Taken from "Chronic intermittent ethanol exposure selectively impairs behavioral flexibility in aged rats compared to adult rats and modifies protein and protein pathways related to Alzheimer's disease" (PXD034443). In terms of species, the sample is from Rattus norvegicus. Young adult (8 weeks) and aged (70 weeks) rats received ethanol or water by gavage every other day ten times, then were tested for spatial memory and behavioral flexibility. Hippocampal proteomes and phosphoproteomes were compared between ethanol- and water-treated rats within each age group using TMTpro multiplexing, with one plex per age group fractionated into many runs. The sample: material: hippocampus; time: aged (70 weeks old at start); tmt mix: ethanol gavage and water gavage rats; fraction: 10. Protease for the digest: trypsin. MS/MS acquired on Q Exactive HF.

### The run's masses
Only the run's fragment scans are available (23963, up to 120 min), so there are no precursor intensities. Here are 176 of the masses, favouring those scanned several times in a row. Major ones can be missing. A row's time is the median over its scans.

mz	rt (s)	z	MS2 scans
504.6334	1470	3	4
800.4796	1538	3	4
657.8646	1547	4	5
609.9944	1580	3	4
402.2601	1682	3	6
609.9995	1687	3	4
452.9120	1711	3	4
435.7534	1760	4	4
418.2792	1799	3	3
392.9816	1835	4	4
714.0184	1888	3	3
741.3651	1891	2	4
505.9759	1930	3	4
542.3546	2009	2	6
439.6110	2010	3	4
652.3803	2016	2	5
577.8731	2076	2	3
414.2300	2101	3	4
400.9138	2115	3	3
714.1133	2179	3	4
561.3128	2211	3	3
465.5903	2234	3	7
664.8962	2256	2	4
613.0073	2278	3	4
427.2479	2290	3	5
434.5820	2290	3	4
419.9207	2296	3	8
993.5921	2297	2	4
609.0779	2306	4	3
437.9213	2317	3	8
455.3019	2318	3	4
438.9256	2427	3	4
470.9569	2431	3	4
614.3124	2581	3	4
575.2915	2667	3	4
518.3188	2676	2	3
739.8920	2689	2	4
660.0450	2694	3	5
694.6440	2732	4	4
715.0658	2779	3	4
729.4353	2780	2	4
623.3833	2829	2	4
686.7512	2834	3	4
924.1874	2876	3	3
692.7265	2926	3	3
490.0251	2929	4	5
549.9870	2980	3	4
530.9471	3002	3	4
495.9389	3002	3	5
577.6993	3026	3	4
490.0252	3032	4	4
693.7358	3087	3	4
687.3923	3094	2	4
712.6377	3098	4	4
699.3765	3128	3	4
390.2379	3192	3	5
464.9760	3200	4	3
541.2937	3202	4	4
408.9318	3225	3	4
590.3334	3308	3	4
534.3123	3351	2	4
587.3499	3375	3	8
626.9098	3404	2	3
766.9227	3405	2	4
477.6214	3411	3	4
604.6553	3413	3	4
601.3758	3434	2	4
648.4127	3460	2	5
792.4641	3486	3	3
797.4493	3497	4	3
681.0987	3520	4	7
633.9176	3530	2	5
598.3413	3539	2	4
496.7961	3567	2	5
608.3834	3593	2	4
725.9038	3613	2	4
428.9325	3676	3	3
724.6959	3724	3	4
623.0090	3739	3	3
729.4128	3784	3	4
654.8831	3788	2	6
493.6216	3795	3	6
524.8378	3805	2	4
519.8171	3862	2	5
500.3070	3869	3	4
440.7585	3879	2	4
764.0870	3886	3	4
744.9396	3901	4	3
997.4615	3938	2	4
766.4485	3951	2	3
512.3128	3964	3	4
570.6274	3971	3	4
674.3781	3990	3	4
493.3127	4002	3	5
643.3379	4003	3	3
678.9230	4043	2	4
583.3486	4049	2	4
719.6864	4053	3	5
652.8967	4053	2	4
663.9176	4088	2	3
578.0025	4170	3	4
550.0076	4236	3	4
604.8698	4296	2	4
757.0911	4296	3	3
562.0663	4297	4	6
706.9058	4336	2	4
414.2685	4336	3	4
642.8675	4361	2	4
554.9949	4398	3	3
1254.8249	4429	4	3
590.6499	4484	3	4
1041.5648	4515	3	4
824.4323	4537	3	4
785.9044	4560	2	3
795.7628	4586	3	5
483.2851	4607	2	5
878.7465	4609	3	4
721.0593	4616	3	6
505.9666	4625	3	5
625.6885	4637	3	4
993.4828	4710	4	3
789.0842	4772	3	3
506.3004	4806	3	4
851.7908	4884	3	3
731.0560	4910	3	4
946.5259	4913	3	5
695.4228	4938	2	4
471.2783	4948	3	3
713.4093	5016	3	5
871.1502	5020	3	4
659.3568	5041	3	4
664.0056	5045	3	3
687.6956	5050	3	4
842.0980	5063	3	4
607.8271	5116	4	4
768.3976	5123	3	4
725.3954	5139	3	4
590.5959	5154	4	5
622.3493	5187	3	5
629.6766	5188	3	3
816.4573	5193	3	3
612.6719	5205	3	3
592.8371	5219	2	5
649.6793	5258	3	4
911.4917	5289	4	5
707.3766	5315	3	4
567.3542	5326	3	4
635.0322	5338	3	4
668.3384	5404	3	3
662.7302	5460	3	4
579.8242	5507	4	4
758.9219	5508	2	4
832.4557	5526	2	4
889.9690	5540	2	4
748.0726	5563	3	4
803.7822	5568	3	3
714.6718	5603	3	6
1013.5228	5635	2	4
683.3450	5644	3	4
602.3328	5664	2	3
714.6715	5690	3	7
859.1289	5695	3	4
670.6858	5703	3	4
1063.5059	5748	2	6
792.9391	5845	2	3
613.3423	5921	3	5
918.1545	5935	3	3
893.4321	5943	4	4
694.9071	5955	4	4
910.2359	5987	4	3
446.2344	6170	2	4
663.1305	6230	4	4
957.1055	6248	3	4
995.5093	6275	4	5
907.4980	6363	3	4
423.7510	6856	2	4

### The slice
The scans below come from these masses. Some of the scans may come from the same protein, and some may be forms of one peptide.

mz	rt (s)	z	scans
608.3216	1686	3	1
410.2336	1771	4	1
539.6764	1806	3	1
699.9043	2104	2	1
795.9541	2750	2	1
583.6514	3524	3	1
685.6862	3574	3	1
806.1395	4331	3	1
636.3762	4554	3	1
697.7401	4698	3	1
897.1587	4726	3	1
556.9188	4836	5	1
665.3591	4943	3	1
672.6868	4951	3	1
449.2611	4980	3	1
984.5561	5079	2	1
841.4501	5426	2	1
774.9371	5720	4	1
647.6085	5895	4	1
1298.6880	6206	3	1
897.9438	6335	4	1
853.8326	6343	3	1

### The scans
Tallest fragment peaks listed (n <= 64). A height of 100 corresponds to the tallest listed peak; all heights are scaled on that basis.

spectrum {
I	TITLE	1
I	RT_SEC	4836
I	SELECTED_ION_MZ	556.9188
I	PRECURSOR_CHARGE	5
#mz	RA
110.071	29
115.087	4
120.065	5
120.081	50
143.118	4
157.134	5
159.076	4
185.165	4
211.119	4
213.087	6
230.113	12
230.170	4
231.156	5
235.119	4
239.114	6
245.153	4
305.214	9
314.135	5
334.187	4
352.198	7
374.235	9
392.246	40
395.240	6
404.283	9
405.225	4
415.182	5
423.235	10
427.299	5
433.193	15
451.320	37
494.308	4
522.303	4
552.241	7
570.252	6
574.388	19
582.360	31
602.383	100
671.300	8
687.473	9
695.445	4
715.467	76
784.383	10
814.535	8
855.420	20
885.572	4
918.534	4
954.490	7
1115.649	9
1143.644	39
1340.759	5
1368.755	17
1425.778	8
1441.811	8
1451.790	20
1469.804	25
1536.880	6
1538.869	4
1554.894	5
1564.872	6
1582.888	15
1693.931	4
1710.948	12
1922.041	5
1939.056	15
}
Interpreted peaks: {"451.32": "y1", "582.36": "y2", "695.45": "y3", "404.28": "b1", "918.53": "b5", "1143.64": "b7", "1368.76": "b9", "1469.80": "b10", "1582.89": "b11", "1710.95": "b12", "1939.06": "b14", "1451.79": "b10-H2O", "1564.87": "b11-H2O", "1693.93": "b12-NH3", "1922.04": "b14-NH3", "1115.65": "a7", "1340.76": "a9", "1441.81": "a10", "1554.89": "a11", "120.08": "Imm-F", "305.21": "intact tag"}
Suggested sequence: (tmtpro)-VQTERPQPQTLQLDFLMK(tmtpro)
Reliability: confident
Protein: Dynactin subunit 6 (Dctn6, A0A8I5Y4I3)

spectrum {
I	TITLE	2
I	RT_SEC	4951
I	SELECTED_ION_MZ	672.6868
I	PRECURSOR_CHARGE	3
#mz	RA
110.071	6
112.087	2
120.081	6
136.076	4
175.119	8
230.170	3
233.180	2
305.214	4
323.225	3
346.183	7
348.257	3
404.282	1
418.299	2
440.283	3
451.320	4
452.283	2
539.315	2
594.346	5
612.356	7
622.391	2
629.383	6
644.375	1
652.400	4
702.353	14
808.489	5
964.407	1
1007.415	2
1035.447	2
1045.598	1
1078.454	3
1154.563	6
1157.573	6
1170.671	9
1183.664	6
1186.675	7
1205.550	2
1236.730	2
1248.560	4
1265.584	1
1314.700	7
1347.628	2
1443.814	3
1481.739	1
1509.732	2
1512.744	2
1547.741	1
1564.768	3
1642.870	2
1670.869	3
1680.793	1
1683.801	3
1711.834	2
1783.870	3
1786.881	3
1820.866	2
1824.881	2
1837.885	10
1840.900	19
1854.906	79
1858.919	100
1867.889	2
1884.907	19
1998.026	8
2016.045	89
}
Interpreted peaks: {"175.12": "y1", "346.18": "y3", "702.35": "y6", "1265.58": "y12", "1564.77": "y15", "452.28": "b1", "539.32": "b2", "652.40": "b3", "808.49": "b5", "1314.70": "b10", "1670.87": "b13", "1007.42": "y9-NH3", "1078.45": "y10-NH3", "1248.56": "y12-NH3", "1347.63": "y13-NH3", "1547.74": "y15-NH3", "1642.87": "a13", "2016.05": "prec", "112.09": "Imm-R-NH3", "120.08": "Imm-F", "305.21": "intact tag"}
Suggested sequence: (tmtpro)-FSLVGIAGQDLNEGNR plus a sodium ion in place of a proton (+21.982 Da), site not determined
Reliability: possible
Protein: Lymphocyte cytosolic protein 1 (Lcp1, A0A8I6G984), if the peptide is right

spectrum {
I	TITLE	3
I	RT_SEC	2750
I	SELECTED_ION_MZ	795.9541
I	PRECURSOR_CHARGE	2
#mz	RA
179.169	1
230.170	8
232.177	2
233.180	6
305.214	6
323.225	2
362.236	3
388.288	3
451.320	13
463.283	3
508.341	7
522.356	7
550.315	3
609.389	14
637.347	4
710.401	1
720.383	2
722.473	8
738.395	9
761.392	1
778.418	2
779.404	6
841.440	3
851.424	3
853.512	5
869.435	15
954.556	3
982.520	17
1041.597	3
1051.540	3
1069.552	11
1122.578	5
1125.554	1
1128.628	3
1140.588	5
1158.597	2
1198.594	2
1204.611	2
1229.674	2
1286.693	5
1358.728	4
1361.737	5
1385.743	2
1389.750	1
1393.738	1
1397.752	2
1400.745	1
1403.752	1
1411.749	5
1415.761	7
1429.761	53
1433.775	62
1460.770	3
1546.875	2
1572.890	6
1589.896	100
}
Interpreted peaks: {"451.32": "y1", "522.36": "y2", "609.39": "y3", "722.47": "y4", "853.51": "y5", "954.56": "y6", "1041.60": "y7", "1128.63": "y8", "1229.67": "y9", "362.24": "b1", "463.28": "b2", "550.32": "b3", "637.35": "b4", "738.40": "b5", "869.44": "b6", "982.52": "b7", "1069.55": "b8", "1140.59": "b9", "720.38": "b5-H2O", "851.42": "b6-H2O", "1051.54": "b8-H2O", "1122.58": "b9-H2O", "710.40": "a5", "841.44": "a6", "305.21": "intact tag"}
Suggested sequence: (tmtpro)-GTSSTMLSAK(tmtpro)
Reliability: confident
Protein: Large ribosomal subunit protein mL37 (Mrpl37, Q6AXT0)

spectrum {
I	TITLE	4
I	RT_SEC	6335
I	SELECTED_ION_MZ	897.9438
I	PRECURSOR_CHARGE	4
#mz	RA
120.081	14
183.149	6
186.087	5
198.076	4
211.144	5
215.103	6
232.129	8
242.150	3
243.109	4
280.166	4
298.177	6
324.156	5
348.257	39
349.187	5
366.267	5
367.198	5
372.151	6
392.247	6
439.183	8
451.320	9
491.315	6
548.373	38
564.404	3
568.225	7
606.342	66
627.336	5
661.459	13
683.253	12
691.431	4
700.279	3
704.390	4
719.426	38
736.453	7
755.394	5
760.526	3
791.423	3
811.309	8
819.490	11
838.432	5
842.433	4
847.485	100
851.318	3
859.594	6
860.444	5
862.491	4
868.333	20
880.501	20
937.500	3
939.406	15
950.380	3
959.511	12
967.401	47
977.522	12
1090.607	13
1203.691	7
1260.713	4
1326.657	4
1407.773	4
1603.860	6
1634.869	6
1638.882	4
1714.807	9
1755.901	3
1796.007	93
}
Interpreted peaks: {"232.13": "y2", "392.25": "b1", "491.32": "b2", "606.34": "b3", "719.43": "b4", "847.49": "b5", "1714.81": "b13", "215.10": "y2-NH3", "691.43": "a4", "819.49": "a5", "280.17": "int. PLS-H2O", "298.18": "int. PLS", "324.16": "int. PPE", "372.15": "int. NQE", "439.18": "int. PPED", "568.23": "int. PPEDE", "627.34": "int. PLSSIE", "683.25": "int. PPEDED", "120.08": "Imm-F"}
Suggested sequence: (tmtpro)-SVDIQPPEDEDQGVPLSSIEQTVNQEFANV
Reliability: possible
Protein: Glycophorin-A (rCG_51636, A6IYH5), if the peptide is right

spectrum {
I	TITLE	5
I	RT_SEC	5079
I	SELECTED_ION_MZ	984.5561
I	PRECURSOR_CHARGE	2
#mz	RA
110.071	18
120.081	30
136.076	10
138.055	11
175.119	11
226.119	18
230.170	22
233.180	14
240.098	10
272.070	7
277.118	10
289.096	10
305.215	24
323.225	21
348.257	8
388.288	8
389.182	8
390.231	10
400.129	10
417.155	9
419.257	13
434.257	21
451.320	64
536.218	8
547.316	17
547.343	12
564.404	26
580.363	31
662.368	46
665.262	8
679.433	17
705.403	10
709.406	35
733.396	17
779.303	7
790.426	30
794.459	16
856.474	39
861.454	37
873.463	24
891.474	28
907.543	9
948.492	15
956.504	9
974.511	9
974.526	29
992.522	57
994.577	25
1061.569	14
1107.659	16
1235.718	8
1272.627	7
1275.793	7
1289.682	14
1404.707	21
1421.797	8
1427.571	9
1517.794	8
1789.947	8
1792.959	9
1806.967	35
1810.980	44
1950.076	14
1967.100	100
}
Interpreted peaks: {"451.32": "y1", "564.40": "y2", "679.43": "y3", "794.46": "y4", "907.54": "y5", "994.58": "y6", "1107.66": "y7", "1235.72": "y8", "1421.80": "y9", "419.26": "b1", "547.32": "b2", "733.40": "b3", "861.45": "b4", "1061.57": "b6", "1289.68": "b8", "1404.71": "b9", "1517.79": "b10", "705.40": "a3", "305.22": "intact tag"}
Suggested sequence: (tmtpro)-NQWQLSLDDLK(tmtpro)
Reliability: confident
Protein: 2',3'-cyclic-nucleotide 3'-phosphodiesterase (Cnp, P13233)

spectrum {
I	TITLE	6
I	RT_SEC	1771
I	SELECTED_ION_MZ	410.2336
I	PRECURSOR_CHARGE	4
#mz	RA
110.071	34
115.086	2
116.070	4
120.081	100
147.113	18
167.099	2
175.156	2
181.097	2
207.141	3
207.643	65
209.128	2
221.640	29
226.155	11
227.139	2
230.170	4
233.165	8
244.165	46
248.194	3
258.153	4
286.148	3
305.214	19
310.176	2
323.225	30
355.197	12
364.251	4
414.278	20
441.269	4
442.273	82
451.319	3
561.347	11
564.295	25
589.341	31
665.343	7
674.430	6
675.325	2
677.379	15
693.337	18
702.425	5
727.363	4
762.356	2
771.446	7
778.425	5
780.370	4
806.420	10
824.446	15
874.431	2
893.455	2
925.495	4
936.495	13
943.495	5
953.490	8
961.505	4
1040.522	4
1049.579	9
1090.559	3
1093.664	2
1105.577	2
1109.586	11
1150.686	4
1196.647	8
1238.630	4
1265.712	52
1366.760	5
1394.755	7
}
Interpreted peaks: {"451.32": "y1", "936.50": "y6", "1049.58": "y7", "1196.65": "y8", "442.27": "b1", "221.64": "b1++", "589.34": "b2", "702.43": "b3", "961.51": "b6", "771.45": "b4-H2O", "943.50": "b6-H2O", "414.28": "a1", "561.35": "a2", "674.43": "a3", "110.07": "Imm-H", "120.08": "Imm-F", "305.21": "intact tag"}
Suggested sequence: (tmtpro)-HFISGDEPK(tmtpro)
Reliability: confident
Protein: 2',3'-cyclic-nucleotide 3'-phosphodiesterase (Cnp, P13233)

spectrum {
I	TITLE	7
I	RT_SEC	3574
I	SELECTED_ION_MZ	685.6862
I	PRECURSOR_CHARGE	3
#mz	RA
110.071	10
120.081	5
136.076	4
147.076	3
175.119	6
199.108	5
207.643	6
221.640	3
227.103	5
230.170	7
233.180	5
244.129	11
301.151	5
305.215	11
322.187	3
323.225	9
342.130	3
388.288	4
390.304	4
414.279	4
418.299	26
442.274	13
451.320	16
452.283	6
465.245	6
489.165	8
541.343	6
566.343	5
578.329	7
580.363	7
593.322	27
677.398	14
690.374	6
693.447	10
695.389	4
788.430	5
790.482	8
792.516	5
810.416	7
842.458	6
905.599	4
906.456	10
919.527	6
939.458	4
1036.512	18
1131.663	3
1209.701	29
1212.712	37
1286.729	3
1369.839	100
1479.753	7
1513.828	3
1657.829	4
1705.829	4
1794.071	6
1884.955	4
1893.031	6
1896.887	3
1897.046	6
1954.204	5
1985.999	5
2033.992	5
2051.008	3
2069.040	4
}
Interpreted peaks: {"451.32": "y1", "566.34": "y2", "695.39": "y3", "810.42": "y4", "939.46": "y5", "1036.51": "y6", "418.30": "b1", "906.46": "b5", "842.46": "b5-CH4SO", "390.30": "a1", "305.22": "intact tag"}
Suggested sequence: (tmtpro)-IPM(ox)EDIPEDEDK(tmtpro)
Reliability: confident
Protein: 1-acyl-sn-glycerol-3-phosphate acyltransferase delta (Agpat4, Q924S1)

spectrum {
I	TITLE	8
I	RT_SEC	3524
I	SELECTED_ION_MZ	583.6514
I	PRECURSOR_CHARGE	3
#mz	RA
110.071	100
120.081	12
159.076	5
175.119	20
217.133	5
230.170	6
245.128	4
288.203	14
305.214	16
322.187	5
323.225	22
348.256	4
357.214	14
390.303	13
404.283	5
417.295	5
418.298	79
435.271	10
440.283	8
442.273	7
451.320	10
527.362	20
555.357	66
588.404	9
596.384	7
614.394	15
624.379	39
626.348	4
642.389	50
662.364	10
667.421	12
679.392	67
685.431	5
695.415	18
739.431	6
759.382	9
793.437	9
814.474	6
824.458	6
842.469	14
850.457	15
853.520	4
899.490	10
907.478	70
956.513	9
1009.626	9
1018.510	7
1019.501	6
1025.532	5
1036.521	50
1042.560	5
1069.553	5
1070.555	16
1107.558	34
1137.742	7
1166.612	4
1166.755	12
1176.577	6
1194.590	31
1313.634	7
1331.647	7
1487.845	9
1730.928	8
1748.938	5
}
Interpreted peaks: {"175.12": "y1", "322.19": "y2", "435.27": "y3", "679.39": "y5", "793.44": "y6", "850.46": "y7", "907.48": "y8", "1036.52": "y9", "1107.56": "y10", "1194.59": "y11", "1331.65": "y12", "418.30": "b1", "555.36": "b2", "642.39": "b3", "357.21": "b4++", "842.47": "b5", "899.49": "b6", "956.51": "b7", "1070.56": "b8", "662.36": "y5-NH3", "1018.51": "y9-H2O", "1019.50": "y9-NH3", "1176.58": "y11-H2O", "1313.63": "y12-H2O", "624.38": "b3-H2O", "695.42": "b4-H2O", "824.46": "b5-H2O", "390.30": "a1", "527.36": "a2", "614.39": "a3", "814.47": "a5", "1042.56": "a8", "1748.94": "prec", "159.08": "int. SA", "217.13": "int. PF-CO", "245.13": "int. PF", "110.07": "Imm-H", "120.08": "Imm-F", "305.21": "intact tag"}
Suggested sequence: (tmtpro)-LHSAEGGNPFLFR
Reliability: confident
Protein: Similar to human chromosome 17 open reading frame 75 (C10h17orf75, D3ZEJ9)

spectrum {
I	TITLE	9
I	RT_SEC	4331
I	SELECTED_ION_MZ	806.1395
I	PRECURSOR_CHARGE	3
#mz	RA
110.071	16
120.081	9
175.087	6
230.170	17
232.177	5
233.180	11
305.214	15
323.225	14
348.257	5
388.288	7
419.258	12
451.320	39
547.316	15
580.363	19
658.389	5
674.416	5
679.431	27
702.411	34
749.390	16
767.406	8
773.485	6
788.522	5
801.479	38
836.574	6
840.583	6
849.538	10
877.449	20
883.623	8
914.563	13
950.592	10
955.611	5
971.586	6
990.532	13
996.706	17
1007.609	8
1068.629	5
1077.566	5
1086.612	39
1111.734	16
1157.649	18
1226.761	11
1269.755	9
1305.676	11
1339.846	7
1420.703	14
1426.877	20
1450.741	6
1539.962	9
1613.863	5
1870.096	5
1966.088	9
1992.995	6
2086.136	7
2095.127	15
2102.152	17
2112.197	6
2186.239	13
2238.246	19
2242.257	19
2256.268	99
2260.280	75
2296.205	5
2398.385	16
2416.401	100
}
Against scan 5, this peptide measures about 448.30 Da heavier. Shared peaks include scan 5's b1, b2 and y1. Shifted by that mass: that scan's b10 to 1966.09 (b11 here), y9 to 1870.10 (y10 here).
Interpreted peaks: {"451.32": "y1", "883.62": "y2", "996.71": "y3", "1111.73": "y4", "1226.76": "y5", "1339.85": "y6", "1426.88": "y7", "1539.96": "y8", "1870.10": "y10", "419.26": "b1", "547.32": "b2", "749.39": "b3", "877.45": "b4", "990.53": "b5", "1077.57": "b6", "1305.68": "b8", "1420.70": "b9", "1966.09": "b11", "2416.40": "prec", "305.21": "intact tag"}
Suggested sequence: (tmtpro)-NQW(ox)QLSLDDLK(tmtpro)K(tmtpro)
Reliability: probable
Protein: 2',3'-cyclic-nucleotide 3'-phosphodiesterase (Cnp, P13233)

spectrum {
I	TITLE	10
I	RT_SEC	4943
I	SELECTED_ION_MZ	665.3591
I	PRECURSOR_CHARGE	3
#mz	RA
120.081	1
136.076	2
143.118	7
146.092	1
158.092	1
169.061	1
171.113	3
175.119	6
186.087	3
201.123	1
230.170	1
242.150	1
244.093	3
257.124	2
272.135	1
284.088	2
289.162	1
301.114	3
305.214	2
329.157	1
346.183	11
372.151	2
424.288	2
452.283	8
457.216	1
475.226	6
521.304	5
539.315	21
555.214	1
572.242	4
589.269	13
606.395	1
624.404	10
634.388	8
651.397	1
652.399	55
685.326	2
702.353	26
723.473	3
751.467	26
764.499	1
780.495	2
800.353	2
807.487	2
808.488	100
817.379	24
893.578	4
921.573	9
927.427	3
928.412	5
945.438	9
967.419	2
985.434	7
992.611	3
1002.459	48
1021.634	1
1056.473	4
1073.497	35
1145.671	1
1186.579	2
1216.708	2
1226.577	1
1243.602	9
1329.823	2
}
Interpreted peaks: {"175.12": "y1", "289.16": "y2", "346.18": "y3", "475.23": "y4", "589.27": "y5", "702.35": "y6", "817.38": "y7", "945.44": "y8", "1002.46": "y9", "1073.50": "y10", "1186.58": "y11", "1243.60": "y12", "452.28": "b1", "539.32": "b2", "652.40": "b3", "751.47": "b4", "808.49": "b5", "921.57": "b6", "992.61": "b7", "158.09": "y1-NH3", "272.14": "y2-NH3", "329.16": "y3-NH3", "457.22": "y4-H2O", "572.24": "y5-NH3", "685.33": "y6-NH3", "800.35": "y7-NH3", "927.43": "y8-H2O", "928.41": "y8-NH3", "985.43": "y9-NH3", "1056.47": "y10-NH3", "1226.58": "y12-NH3", "521.30": "b2-H2O", "634.39": "b3-H2O", "424.29": "a1", "624.40": "a3", "723.47": "a4", "780.50": "a5", "893.58": "a6", "143.12": "int. GI-CO", "171.11": "int. GI", "186.09": "int. GQ", "201.12": "int. SL", "242.15": "int. GIA", "244.09": "int. QD", "257.12": "int. AGQ", "301.11": "int. GQD", "372.15": "int. AGQD", "120.08": "Imm-F", "305.21": "intact tag"}
Suggested sequence: (tmtpro)-FSLVGIAGQDLNEGNR
Reliability: confident
Protein: Lymphocyte cytosolic protein 1 (Lcp1, A0A8I6G984)

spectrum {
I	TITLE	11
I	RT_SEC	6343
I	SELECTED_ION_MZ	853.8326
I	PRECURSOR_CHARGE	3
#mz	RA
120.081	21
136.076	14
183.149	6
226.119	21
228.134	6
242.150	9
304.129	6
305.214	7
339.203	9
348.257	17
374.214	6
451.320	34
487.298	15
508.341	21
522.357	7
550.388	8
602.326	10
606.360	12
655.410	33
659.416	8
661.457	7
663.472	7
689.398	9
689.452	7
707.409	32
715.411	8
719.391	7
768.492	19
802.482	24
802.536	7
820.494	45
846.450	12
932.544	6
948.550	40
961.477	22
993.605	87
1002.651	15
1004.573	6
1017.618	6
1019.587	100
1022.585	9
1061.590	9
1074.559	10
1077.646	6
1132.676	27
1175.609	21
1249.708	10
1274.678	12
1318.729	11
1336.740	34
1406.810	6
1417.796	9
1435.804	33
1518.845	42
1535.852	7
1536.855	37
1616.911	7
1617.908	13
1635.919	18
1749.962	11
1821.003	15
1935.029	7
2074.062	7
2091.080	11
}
Interpreted peaks: {"451.32": "y1", "508.34": "y2", "655.41": "y3", "768.49": "y4", "993.61": "y6", "606.36": "b3", "707.41": "b4", "820.49": "b5", "948.55": "b6", "1019.59": "b7", "1132.68": "b8", "689.40": "b4-H2O", "802.48": "b5-H2O", "1435.80": "b11-H2O", "226.12": "int. PQ", "242.15": "int. LQ", "339.20": "int. IPQ", "120.08": "Imm-F", "136.08": "Imm-Y", "305.21": "intact tag"}
Suggested sequence: (tmtpro)-GLMTLQALYGTIPQIFGK(tmtpro)
Reliability: confident
Protein: Vacuolar protein sorting-associated protein 33A (Vps33a, Q63615)

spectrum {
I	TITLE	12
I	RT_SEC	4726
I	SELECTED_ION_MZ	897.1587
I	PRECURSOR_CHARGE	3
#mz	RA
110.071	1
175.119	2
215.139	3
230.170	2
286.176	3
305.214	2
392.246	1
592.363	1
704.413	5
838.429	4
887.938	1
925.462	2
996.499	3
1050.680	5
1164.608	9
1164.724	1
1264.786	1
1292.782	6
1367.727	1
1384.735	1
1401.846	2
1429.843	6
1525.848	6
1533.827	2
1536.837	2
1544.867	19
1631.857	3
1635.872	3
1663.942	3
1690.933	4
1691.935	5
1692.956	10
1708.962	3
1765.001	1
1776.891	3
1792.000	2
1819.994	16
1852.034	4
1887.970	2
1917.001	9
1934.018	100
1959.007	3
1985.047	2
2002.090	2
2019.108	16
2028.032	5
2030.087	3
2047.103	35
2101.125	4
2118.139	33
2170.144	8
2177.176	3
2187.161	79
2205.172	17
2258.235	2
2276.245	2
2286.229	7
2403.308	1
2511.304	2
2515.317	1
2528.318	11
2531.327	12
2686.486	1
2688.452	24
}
Interpreted peaks: {"175.12": "y1", "704.41": "y6", "1164.61": "y10", "1765.00": "y13", "1852.03": "y14", "392.25": "b1", "592.36": "b3", "838.43": "b5", "925.46": "b6", "996.50": "b7", "1525.85": "b9", "305.21": "intact tag"}
Suggested sequence: (tmtpro)-SVTMDSAPK(tmtpro)PFTDVSIVMR
Reliability: probable
Protein: Vacuolar protein sorting 13 homolog A (Vps13a, A0A8I5ZVN0)

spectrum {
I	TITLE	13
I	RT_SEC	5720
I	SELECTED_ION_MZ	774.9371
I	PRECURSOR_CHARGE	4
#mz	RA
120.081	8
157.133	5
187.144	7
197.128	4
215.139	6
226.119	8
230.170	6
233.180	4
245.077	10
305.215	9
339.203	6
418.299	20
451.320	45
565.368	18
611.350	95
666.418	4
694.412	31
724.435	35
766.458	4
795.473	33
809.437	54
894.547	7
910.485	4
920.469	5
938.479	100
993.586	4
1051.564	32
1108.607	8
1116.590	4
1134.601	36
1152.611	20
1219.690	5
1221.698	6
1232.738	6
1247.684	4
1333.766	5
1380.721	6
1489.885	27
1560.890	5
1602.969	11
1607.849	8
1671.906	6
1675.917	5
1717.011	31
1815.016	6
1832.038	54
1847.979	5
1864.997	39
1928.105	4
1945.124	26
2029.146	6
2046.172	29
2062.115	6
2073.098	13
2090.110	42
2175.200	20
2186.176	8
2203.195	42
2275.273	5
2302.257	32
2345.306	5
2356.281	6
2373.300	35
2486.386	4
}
Interpreted peaks: {"451.32": "y1", "611.35": "y2", "724.44": "y3", "795.47": "y4", "894.55": "y5", "1232.74": "y8", "1489.89": "y10", "1602.97": "y11", "1717.01": "y12", "1832.04": "y13", "1945.12": "y14", "2046.17": "y15", "418.30": "b1", "565.37": "b2", "694.41": "b3", "809.44": "b4", "938.48": "b5", "1051.56": "b6", "1152.61": "b7", "1380.72": "b9", "1607.85": "b11", "1865.00": "b13", "2090.11": "b15", "2203.20": "b16", "2302.26": "b17", "2373.30": "b18", "2486.39": "b19", "1815.02": "y13-NH3", "1928.11": "y14-NH3", "2029.15": "y15-NH3", "920.47": "b5-H2O", "1134.60": "b7-H2O", "1247.68": "b8-H2O", "1847.98": "b13-NH3", "2073.10": "b15-NH3", "2186.18": "b16-NH3", "2356.28": "b18-NH3", "666.42": "a3", "910.49": "a5", "2062.12": "a15", "2175.20": "a16", "2345.31": "a18", "187.14": "int. LT-CO", "197.13": "int. LT-H2O", "215.14": "int. LT", "226.12": "int. PQ", "245.08": "int. ED", "339.20": "int. PQL", "120.08": "Imm-F", "305.22": "intact tag"}
Suggested sequence: (tmtpro)-LFEDELTLDNLTRPQLVALC(cam)K(tmtpro)
Reliability: confident
Protein: Mitochondrial proton/calcium exchanger protein (Letm1, Q5XIN6)

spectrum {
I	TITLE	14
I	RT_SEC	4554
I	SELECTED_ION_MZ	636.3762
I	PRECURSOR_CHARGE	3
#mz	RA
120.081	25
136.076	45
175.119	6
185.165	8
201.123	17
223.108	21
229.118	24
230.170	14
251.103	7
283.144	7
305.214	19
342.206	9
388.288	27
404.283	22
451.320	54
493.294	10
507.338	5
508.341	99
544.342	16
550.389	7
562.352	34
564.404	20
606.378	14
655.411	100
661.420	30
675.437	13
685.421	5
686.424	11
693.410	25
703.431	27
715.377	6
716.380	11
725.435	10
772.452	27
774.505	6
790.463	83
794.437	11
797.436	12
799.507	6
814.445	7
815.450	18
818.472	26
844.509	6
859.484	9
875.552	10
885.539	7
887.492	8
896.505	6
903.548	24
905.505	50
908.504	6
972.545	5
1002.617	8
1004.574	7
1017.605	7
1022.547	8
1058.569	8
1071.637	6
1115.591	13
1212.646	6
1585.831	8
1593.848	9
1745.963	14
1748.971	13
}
Interpreted peaks: {"451.32": "y1", "508.34": "y2", "655.41": "y3", "818.47": "y4", "905.51": "y5", "1004.57": "y6", "562.35": "b2", "675.44": "b3", "790.46": "b4", "903.55": "b5", "1002.62": "b6", "887.49": "y5-H2O", "544.34": "b2-H2O", "772.45": "b4-H2O", "885.54": "b5-H2O", "493.29": "b6-NH3++", "1071.64": "b7-H2O", "875.55": "a5", "201.12": "int. LD-CO", "223.11": "int. SY-CO", "229.12": "int. LD", "251.10": "int. SY", "661.42": "int. K(tmtpro)LD", "774.51": "int. K(tmtpro)LDL", "120.08": "Imm-F", "136.08": "Imm-Y", "305.21": "intact tag"}
Suggested sequence: EK(tmtpro)LDLVSYFGK(tmtpro)
Reliability: confident
Protein: 2',3'-cyclic-nucleotide 3'-phosphodiesterase (Cnp, P13233)

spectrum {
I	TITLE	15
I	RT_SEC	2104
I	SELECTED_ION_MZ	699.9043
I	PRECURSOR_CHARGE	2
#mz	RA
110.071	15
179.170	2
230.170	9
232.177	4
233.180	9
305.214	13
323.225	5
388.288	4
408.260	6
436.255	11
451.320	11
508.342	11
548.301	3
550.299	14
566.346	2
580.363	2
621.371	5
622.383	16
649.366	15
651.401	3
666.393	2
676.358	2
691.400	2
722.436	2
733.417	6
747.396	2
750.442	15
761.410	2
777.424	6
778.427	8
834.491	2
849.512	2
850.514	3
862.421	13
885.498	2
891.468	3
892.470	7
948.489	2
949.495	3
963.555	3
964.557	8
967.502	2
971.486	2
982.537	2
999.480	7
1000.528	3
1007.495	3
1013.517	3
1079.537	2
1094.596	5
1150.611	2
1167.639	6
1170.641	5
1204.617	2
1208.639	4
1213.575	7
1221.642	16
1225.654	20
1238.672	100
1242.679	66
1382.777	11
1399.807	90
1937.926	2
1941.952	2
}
Interpreted peaks: {"451.32": "y1", "508.34": "y2", "622.38": "y3", "750.44": "y4", "849.51": "y5", "963.56": "y6", "436.26": "b1", "550.30": "b2", "649.37": "b3", "777.42": "b4", "891.47": "b5", "948.49": "b6", "733.42": "y4-NH3", "408.26": "a1", "621.37": "a3", "305.21": "intact tag"}
Suggested sequence: (tmtpro)-MNVQNGK(tmtpro)
Reliability: confident
Protein: Amyloid-beta precursor protein (App, P08592)

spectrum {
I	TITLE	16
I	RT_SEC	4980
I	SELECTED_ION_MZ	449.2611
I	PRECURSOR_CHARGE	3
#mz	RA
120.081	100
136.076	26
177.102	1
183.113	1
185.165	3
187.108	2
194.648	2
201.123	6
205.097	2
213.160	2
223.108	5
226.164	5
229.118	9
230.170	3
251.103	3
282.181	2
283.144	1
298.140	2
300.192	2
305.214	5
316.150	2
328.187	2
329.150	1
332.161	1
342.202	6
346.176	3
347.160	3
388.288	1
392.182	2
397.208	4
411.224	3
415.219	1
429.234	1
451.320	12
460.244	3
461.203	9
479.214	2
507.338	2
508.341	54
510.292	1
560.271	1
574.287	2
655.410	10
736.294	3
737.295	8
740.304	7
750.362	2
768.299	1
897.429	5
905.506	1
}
Relative to scan 14, the neutral mass is about 561.35 Da lighter. Shared peaks include that scan's y1, y2, y3 and y5. Moved by the same mass: scan 14's b4 to 229.12 (b2 here), b5 to 342.20 (b3 here).
Interpreted peaks: {"451.32": "y1", "226.16": "y1++", "508.34": "y2", "655.41": "y3", "905.51": "y5", "229.12": "b2", "342.20": "b3", "510.29": "b5-H2O", "201.12": "a2", "177.10": "int. FG-CO", "185.17": "int. LV-CO", "187.11": "int. VS", "205.10": "int. FG", "213.16": "int. LV", "223.11": "int. SY-CO", "251.10": "int. SY", "282.18": "int. LVS-H2O", "300.19": "int. LVS", "328.19": "int. DLV", "415.22": "int. DLVS", "120.08": "Imm-F", "136.08": "Imm-Y", "305.21": "intact tag"}
Suggested sequence: LDLVSYFGK(tmtpro)
Reliability: confident
Protein: 2',3'-cyclic-nucleotide 3'-phosphodiesterase (Cnp, P13233)

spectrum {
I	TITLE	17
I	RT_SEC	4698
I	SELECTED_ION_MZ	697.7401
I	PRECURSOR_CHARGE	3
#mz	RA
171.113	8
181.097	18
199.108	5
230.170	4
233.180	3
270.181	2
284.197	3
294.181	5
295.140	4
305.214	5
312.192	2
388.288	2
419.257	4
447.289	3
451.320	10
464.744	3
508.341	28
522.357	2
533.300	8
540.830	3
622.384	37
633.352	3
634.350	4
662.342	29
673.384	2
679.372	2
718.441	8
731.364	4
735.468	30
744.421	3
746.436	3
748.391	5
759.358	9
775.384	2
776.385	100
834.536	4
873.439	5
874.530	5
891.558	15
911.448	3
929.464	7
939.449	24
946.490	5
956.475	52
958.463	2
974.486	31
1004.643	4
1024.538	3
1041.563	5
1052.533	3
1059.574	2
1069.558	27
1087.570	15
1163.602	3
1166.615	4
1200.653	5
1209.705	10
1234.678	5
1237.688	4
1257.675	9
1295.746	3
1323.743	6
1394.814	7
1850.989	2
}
Interpreted peaks: {"451.32": "y1", "508.34": "y2", "622.38": "y3", "735.47": "y4", "834.54": "y5", "891.56": "y6", "1004.64": "y7", "419.26": "b1", "533.30": "b2", "662.34": "b3", "776.39": "b4", "873.44": "b5", "974.49": "b6", "1087.57": "b7", "1200.65": "b8", "1257.68": "b9", "718.44": "y4-NH3", "874.53": "y6-NH3", "759.36": "b4-NH3", "956.48": "b6-H2O", "1069.56": "b7-H2O", "634.35": "a3", "748.39": "a4", "946.49": "a6", "1059.57": "a7", "171.11": "int. LG", "181.10": "int. PT-H2O", "199.11": "int. PT", "270.18": "int. LGV", "284.20": "int. LLG", "294.18": "int. PTL-H2O", "312.19": "int. PTL", "305.21": "intact tag"}
Suggested sequence: (tmtpro)-NNENPTLLGVLNGK(tmtpro)
Reliability: confident
Protein: 1-acyl-sn-glycerol-3-phosphate acyltransferase delta (Agpat4, Q924S1)

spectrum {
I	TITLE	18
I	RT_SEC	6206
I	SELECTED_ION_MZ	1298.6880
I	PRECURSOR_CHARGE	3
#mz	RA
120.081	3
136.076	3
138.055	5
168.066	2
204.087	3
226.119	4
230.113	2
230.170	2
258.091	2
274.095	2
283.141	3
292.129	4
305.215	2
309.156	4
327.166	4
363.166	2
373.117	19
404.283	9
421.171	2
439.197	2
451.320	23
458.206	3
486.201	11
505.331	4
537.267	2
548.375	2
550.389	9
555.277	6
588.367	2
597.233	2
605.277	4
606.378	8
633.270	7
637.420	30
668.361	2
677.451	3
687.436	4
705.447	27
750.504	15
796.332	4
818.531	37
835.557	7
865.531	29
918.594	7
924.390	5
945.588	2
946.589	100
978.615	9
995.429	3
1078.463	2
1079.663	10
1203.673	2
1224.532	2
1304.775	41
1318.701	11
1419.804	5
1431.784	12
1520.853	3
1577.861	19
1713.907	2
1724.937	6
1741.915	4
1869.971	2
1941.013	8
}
Interpreted peaks: {"451.32": "y1", "550.39": "y2", "637.42": "y3", "750.50": "y4", "865.53": "y5", "978.62": "y6", "1079.66": "y7", "1304.78": "y9", "1419.80": "y10", "1520.85": "y11", "1577.86": "y12", "1724.94": "y13", "404.28": "b1", "505.33": "b2", "606.38": "b3", "705.45": "b4", "818.53": "b5", "946.59": "b6", "1203.67": "b8", "1318.70": "b9", "1431.78": "b10", "1741.92": "b12", "1869.97": "b13", "1941.01": "b14", "588.37": "b3-H2O", "687.44": "b4-H2O", "677.45": "a4", "918.59": "a6", "226.12": "int. QP", "230.11": "int. TQ", "258.09": "int. PC(cam)", "292.13": "int. YQ", "309.16": "int. PQT-H2O", "327.17": "int. PQT", "363.17": "int. YQA", "373.12": "int. PC(cam)D", "421.17": "int. FGTD", "439.20": "int. FYQ", "486.20": "int. PC(cam)DL", "555.28": "int. PQTID", "633.27": "int. PC(cam)DLF", "668.36": "int. PQTIDI", "796.33": "int. PC(cam)DLFY", "120.08": "Imm-F", "136.08": "Imm-Y", "305.22": "intact tag"}
Suggested sequence: (tmtpro)-VTTVLQPC(cam)DLFYQATQFGTDPQTIDISVK(tmtpro)
Reliability: confident
Protein: Vacuolar protein sorting 13 homolog A (Vps13a, A0A8I5ZVN0)

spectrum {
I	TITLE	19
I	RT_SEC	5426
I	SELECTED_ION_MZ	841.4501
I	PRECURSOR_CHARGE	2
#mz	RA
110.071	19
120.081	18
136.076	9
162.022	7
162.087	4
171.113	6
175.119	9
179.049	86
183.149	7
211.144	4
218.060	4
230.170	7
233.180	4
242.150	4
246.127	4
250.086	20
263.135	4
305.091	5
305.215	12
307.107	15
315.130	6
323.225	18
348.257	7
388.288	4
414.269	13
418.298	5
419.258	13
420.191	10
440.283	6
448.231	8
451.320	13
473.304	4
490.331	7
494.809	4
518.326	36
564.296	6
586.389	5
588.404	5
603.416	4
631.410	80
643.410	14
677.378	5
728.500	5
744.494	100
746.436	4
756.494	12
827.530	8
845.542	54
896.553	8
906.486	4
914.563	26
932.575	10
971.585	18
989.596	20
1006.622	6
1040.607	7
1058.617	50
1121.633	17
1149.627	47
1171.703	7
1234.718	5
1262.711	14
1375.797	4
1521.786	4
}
Interpreted peaks: {"179.05": "y1", "250.09": "y2", "307.11": "y3", "420.19": "y4", "419.26": "b1", "518.33": "b2", "631.41": "b3", "744.49": "b4", "845.54": "b5", "932.58": "b6", "989.60": "b7", "1149.63": "b8", "1262.71": "b9", "1375.80": "b10", "827.53": "b5-H2O", "914.56": "b6-H2O", "971.59": "b7-H2O", "490.33": "a2", "603.42": "a3", "1121.63": "a8", "1234.72": "a9", "171.11": "int. IG", "218.06": "int. GC(cam)", "242.15": "int. IGA", "305.09": "int. SGC(cam)", "305.22": "intact tag"}
Suggested sequence: (tmtpro)-NVILTSGC(cam)IIGAC(cam)
Reliability: confident
Protein: Dynactin subunit 6 (Dctn6, A0A8I5Y4I3)

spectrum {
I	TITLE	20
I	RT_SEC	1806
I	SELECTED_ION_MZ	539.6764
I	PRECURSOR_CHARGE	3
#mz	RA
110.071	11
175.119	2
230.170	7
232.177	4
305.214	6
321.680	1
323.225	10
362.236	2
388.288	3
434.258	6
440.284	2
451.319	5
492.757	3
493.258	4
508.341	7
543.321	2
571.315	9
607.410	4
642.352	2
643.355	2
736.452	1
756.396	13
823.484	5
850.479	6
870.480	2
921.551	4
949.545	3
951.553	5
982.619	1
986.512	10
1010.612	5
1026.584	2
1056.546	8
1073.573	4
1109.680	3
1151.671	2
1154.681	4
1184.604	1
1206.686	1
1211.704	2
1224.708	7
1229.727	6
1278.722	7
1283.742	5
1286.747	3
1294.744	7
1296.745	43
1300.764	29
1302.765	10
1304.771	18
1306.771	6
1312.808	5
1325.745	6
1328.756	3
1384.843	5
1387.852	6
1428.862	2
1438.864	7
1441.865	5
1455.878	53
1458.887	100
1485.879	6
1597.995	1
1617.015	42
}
Interpreted peaks: {"451.32": "y1", "508.34": "y2", "607.41": "y3", "736.45": "y4", "823.48": "y5", "362.24": "b1", "1010.61": "b4", "1109.68": "b5", "982.62": "a4", "1617.02": "prec", "305.21": "intact tag"}
Suggested sequence: (tmtpro)-GK(tmtpro)SEVGK(tmtpro)
Reliability: probable
Protein: High mobility group protein B2 (Hmgb2, P52925)

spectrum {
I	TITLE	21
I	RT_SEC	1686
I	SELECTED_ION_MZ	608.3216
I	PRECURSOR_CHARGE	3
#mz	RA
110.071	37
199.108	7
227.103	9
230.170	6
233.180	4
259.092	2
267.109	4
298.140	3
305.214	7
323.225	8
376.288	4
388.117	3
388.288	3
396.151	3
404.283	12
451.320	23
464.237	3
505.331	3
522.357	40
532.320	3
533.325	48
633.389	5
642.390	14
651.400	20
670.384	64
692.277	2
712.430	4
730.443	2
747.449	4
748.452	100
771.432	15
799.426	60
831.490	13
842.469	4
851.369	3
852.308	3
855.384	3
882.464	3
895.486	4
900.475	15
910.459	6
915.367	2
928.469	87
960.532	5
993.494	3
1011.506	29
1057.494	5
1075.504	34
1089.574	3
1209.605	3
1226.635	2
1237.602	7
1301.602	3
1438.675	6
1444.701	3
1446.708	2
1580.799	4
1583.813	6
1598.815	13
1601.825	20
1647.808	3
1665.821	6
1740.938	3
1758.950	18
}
Interpreted peaks: {"451.32": "y1", "522.36": "y2", "651.40": "y3", "748.45": "y4", "895.49": "y5", "404.28": "b1", "533.33": "b2", "670.38": "b3", "799.43": "b4", "928.47": "b5", "1075.50": "b6", "1301.60": "b8", "633.39": "y3-H2O", "730.44": "y4-H2O", "831.49": "y5-CH4SO", "960.53": "y6-CH4SO", "1089.57": "y7-CH4SO", "1226.64": "y8-CH4SO", "910.46": "b5-H2O", "1011.51": "b6-CH4SO", "1057.49": "b6-H2O", "1237.60": "b8-CH4SO", "376.29": "a1", "505.33": "a2", "642.39": "a3", "771.43": "a4", "900.48": "a5", "199.11": "int. PE-CO", "227.10": "int. PE", "259.09": "int. EE", "267.11": "int. EH", "298.14": "int. PEA", "396.15": "int. EHE", "110.07": "Imm-H", "305.21": "intact tag"}
Suggested sequence: (tmtpro)-VEHEEM(ox)PEAK(tmtpro)
Reliability: confident
Protein: Similar to human chromosome 17 open reading frame 75 (C10h17orf75, D3ZEJ9)

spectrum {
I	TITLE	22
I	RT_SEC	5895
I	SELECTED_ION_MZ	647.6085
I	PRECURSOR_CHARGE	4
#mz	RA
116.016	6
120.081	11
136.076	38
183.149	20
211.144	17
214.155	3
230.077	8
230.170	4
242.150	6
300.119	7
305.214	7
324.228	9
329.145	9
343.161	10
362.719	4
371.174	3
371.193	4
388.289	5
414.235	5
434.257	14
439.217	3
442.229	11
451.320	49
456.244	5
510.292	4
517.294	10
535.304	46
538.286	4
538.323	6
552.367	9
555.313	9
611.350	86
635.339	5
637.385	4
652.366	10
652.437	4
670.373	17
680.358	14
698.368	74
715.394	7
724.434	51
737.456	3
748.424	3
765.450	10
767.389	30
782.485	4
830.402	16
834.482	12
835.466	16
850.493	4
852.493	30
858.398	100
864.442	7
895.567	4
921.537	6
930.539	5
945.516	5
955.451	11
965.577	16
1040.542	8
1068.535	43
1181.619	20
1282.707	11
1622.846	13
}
Interpreted peaks: {"451.32": "y1", "611.35": "y2", "724.43": "y3", "362.72": "y3++", "852.49": "y4", "965.58": "y5", "434.26": "b1", "535.30": "b2", "698.37": "b3", "858.40": "b4", "955.45": "b5", "1068.54": "b6", "1181.62": "b7", "1622.85": "b11", "834.48": "y4-H2O", "835.47": "y4-NH3", "517.29": "b2-H2O", "680.36": "b3-H2O", "670.37": "a3", "830.40": "a4", "1040.54": "a6", "183.15": "int. PL-CO", "211.14": "int. PL", "214.16": "int. LQ-CO", "230.08": "int. DN", "242.15": "int. LQ", "324.23": "int. PLI", "329.15": "int. VDN", "343.16": "int. DNL", "371.17": "int. C(cam)PL", "442.23": "int. IVDN", "456.24": "int. DNLL", "538.32": "int. PLIVD", "652.37": "int. PLIVDN", "136.08": "Imm-Y", "305.21": "intact tag"}
Suggested sequence: (tmtpro)-ETYC(cam)PLIVDNLLQLC(cam)K(tmtpro)
Reliability: confident
Protein: Large ribosomal subunit protein mL37 (Mrpl37, Q6AXT0)

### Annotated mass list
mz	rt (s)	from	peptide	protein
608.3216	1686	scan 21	(tmtpro)-VEHEEM(ox)PEAK(tmtpro)	C10h17orf75
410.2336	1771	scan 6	(tmtpro)-HFISGDEPK(tmtpro)	Cnp
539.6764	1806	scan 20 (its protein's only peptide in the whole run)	(tmtpro)-GK(tmtpro)SEVGK(tmtpro)	Hmgb2 (rests on one peptide)
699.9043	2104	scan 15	(tmtpro)-MNVQNGK(tmtpro)	App
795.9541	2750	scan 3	(tmtpro)-GTSSTMLSAK(tmtpro)	Mrpl37
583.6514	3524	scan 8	(tmtpro)-LHSAEGGNPFLFR	C10h17orf75
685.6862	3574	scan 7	(tmtpro)-IPM(ox)EDIPEDEDK(tmtpro)	Agpat4
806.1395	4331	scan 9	(tmtpro)-NQW(ox)QLSLDDLK(tmtpro)K(tmtpro)	Cnp
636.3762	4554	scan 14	EK(tmtpro)LDLVSYFGK(tmtpro)	Cnp
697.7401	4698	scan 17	(tmtpro)-NNENPTLLGVLNGK(tmtpro)	Agpat4
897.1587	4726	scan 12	(tmtpro)-SVTMDSAPK(tmtpro)PFTDVSIVMR	Vps13a
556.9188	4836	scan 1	(tmtpro)-VQTERPQPQTLQLDFLMK(tmtpro)	Dctn6
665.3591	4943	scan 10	(tmtpro)-FSLVGIAGQDLNEGNR	Lcp1
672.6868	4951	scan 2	(tmtpro)-FSLVGIAGQDLNEGNR and a sodium ion in place of a proton (+21.982 Da), position not fixed by the fragments (only a guess)	Lcp1, if the peptide is right
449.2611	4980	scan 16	LDLVSYFGK(tmtpro)	Cnp
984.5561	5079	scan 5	(tmtpro)-NQWQLSLDDLK(tmtpro)	Cnp
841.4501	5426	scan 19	(tmtpro)-NVILTSGC(cam)IIGAC(cam)	Dctn6
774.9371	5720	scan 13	(tmtpro)-LFEDELTLDNLTRPQLVALC(cam)K(tmtpro)	Letm1
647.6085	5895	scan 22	(tmtpro)-ETYC(cam)PLIVDNLLQLC(cam)K(tmtpro)	Mrpl37
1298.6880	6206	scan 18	(tmtpro)-VTTVLQPC(cam)DLFYQATQFGTDPQTIDISVK(tmtpro)	Vps13a
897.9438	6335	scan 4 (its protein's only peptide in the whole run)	(tmtpro)-SVDIQPPEDEDQGVPLSSIEQTVNQEFANV (uncertain)	Glycophorin-A (A6IYH5), if the peptide is right (rests on one peptide)
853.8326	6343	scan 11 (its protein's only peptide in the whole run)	(tmtpro)-GLMTLQALYGTIPQIFGK(tmtpro)	Vps33a (rests on one peptide)

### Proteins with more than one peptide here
- Scans 1 and 19: 2 peptides of Dynactin subunit 6 (Dctn6, A0A8I5Y4I3). These scans cover residues 233-245 and 269-286 of its 307 residues.
- Scans 3 and 22: 2 peptides of Large ribosomal subunit protein mL37 (Mrpl37, Q6AXT0). These scans cover residues 174-189 and 224-233 of its 423 residues.
- Scans 5, 6, 9, 14 and 16: 5 peptides of 2',3'-cyclic-nucleotide 3'-phosphodiesterase (Cnp, P13233). These scans cover residues 164-175 and 224-243 of its 420 residues.
- Scans 7 and 17: 2 peptides of 1-acyl-sn-glycerol-3-phosphate acyltransferase delta (Agpat4, Q924S1). These scans cover residues 234-247 and 258-269 of its 378 residues.
- Scans 8 and 21: 2 peptides of Similar to human chromosome 17 open reading frame 75 (C10h17orf75, D3ZEJ9). These scans cover residues 415-427 and 480-489 of its 504 residues.
- Scans 12 and 18: 2 peptides of Vacuolar protein sorting 13 homolog A (Vps13a, A0A8I5ZVN0). These scans cover residues 1612-1640 and 3088-3106 of its 3456 residues.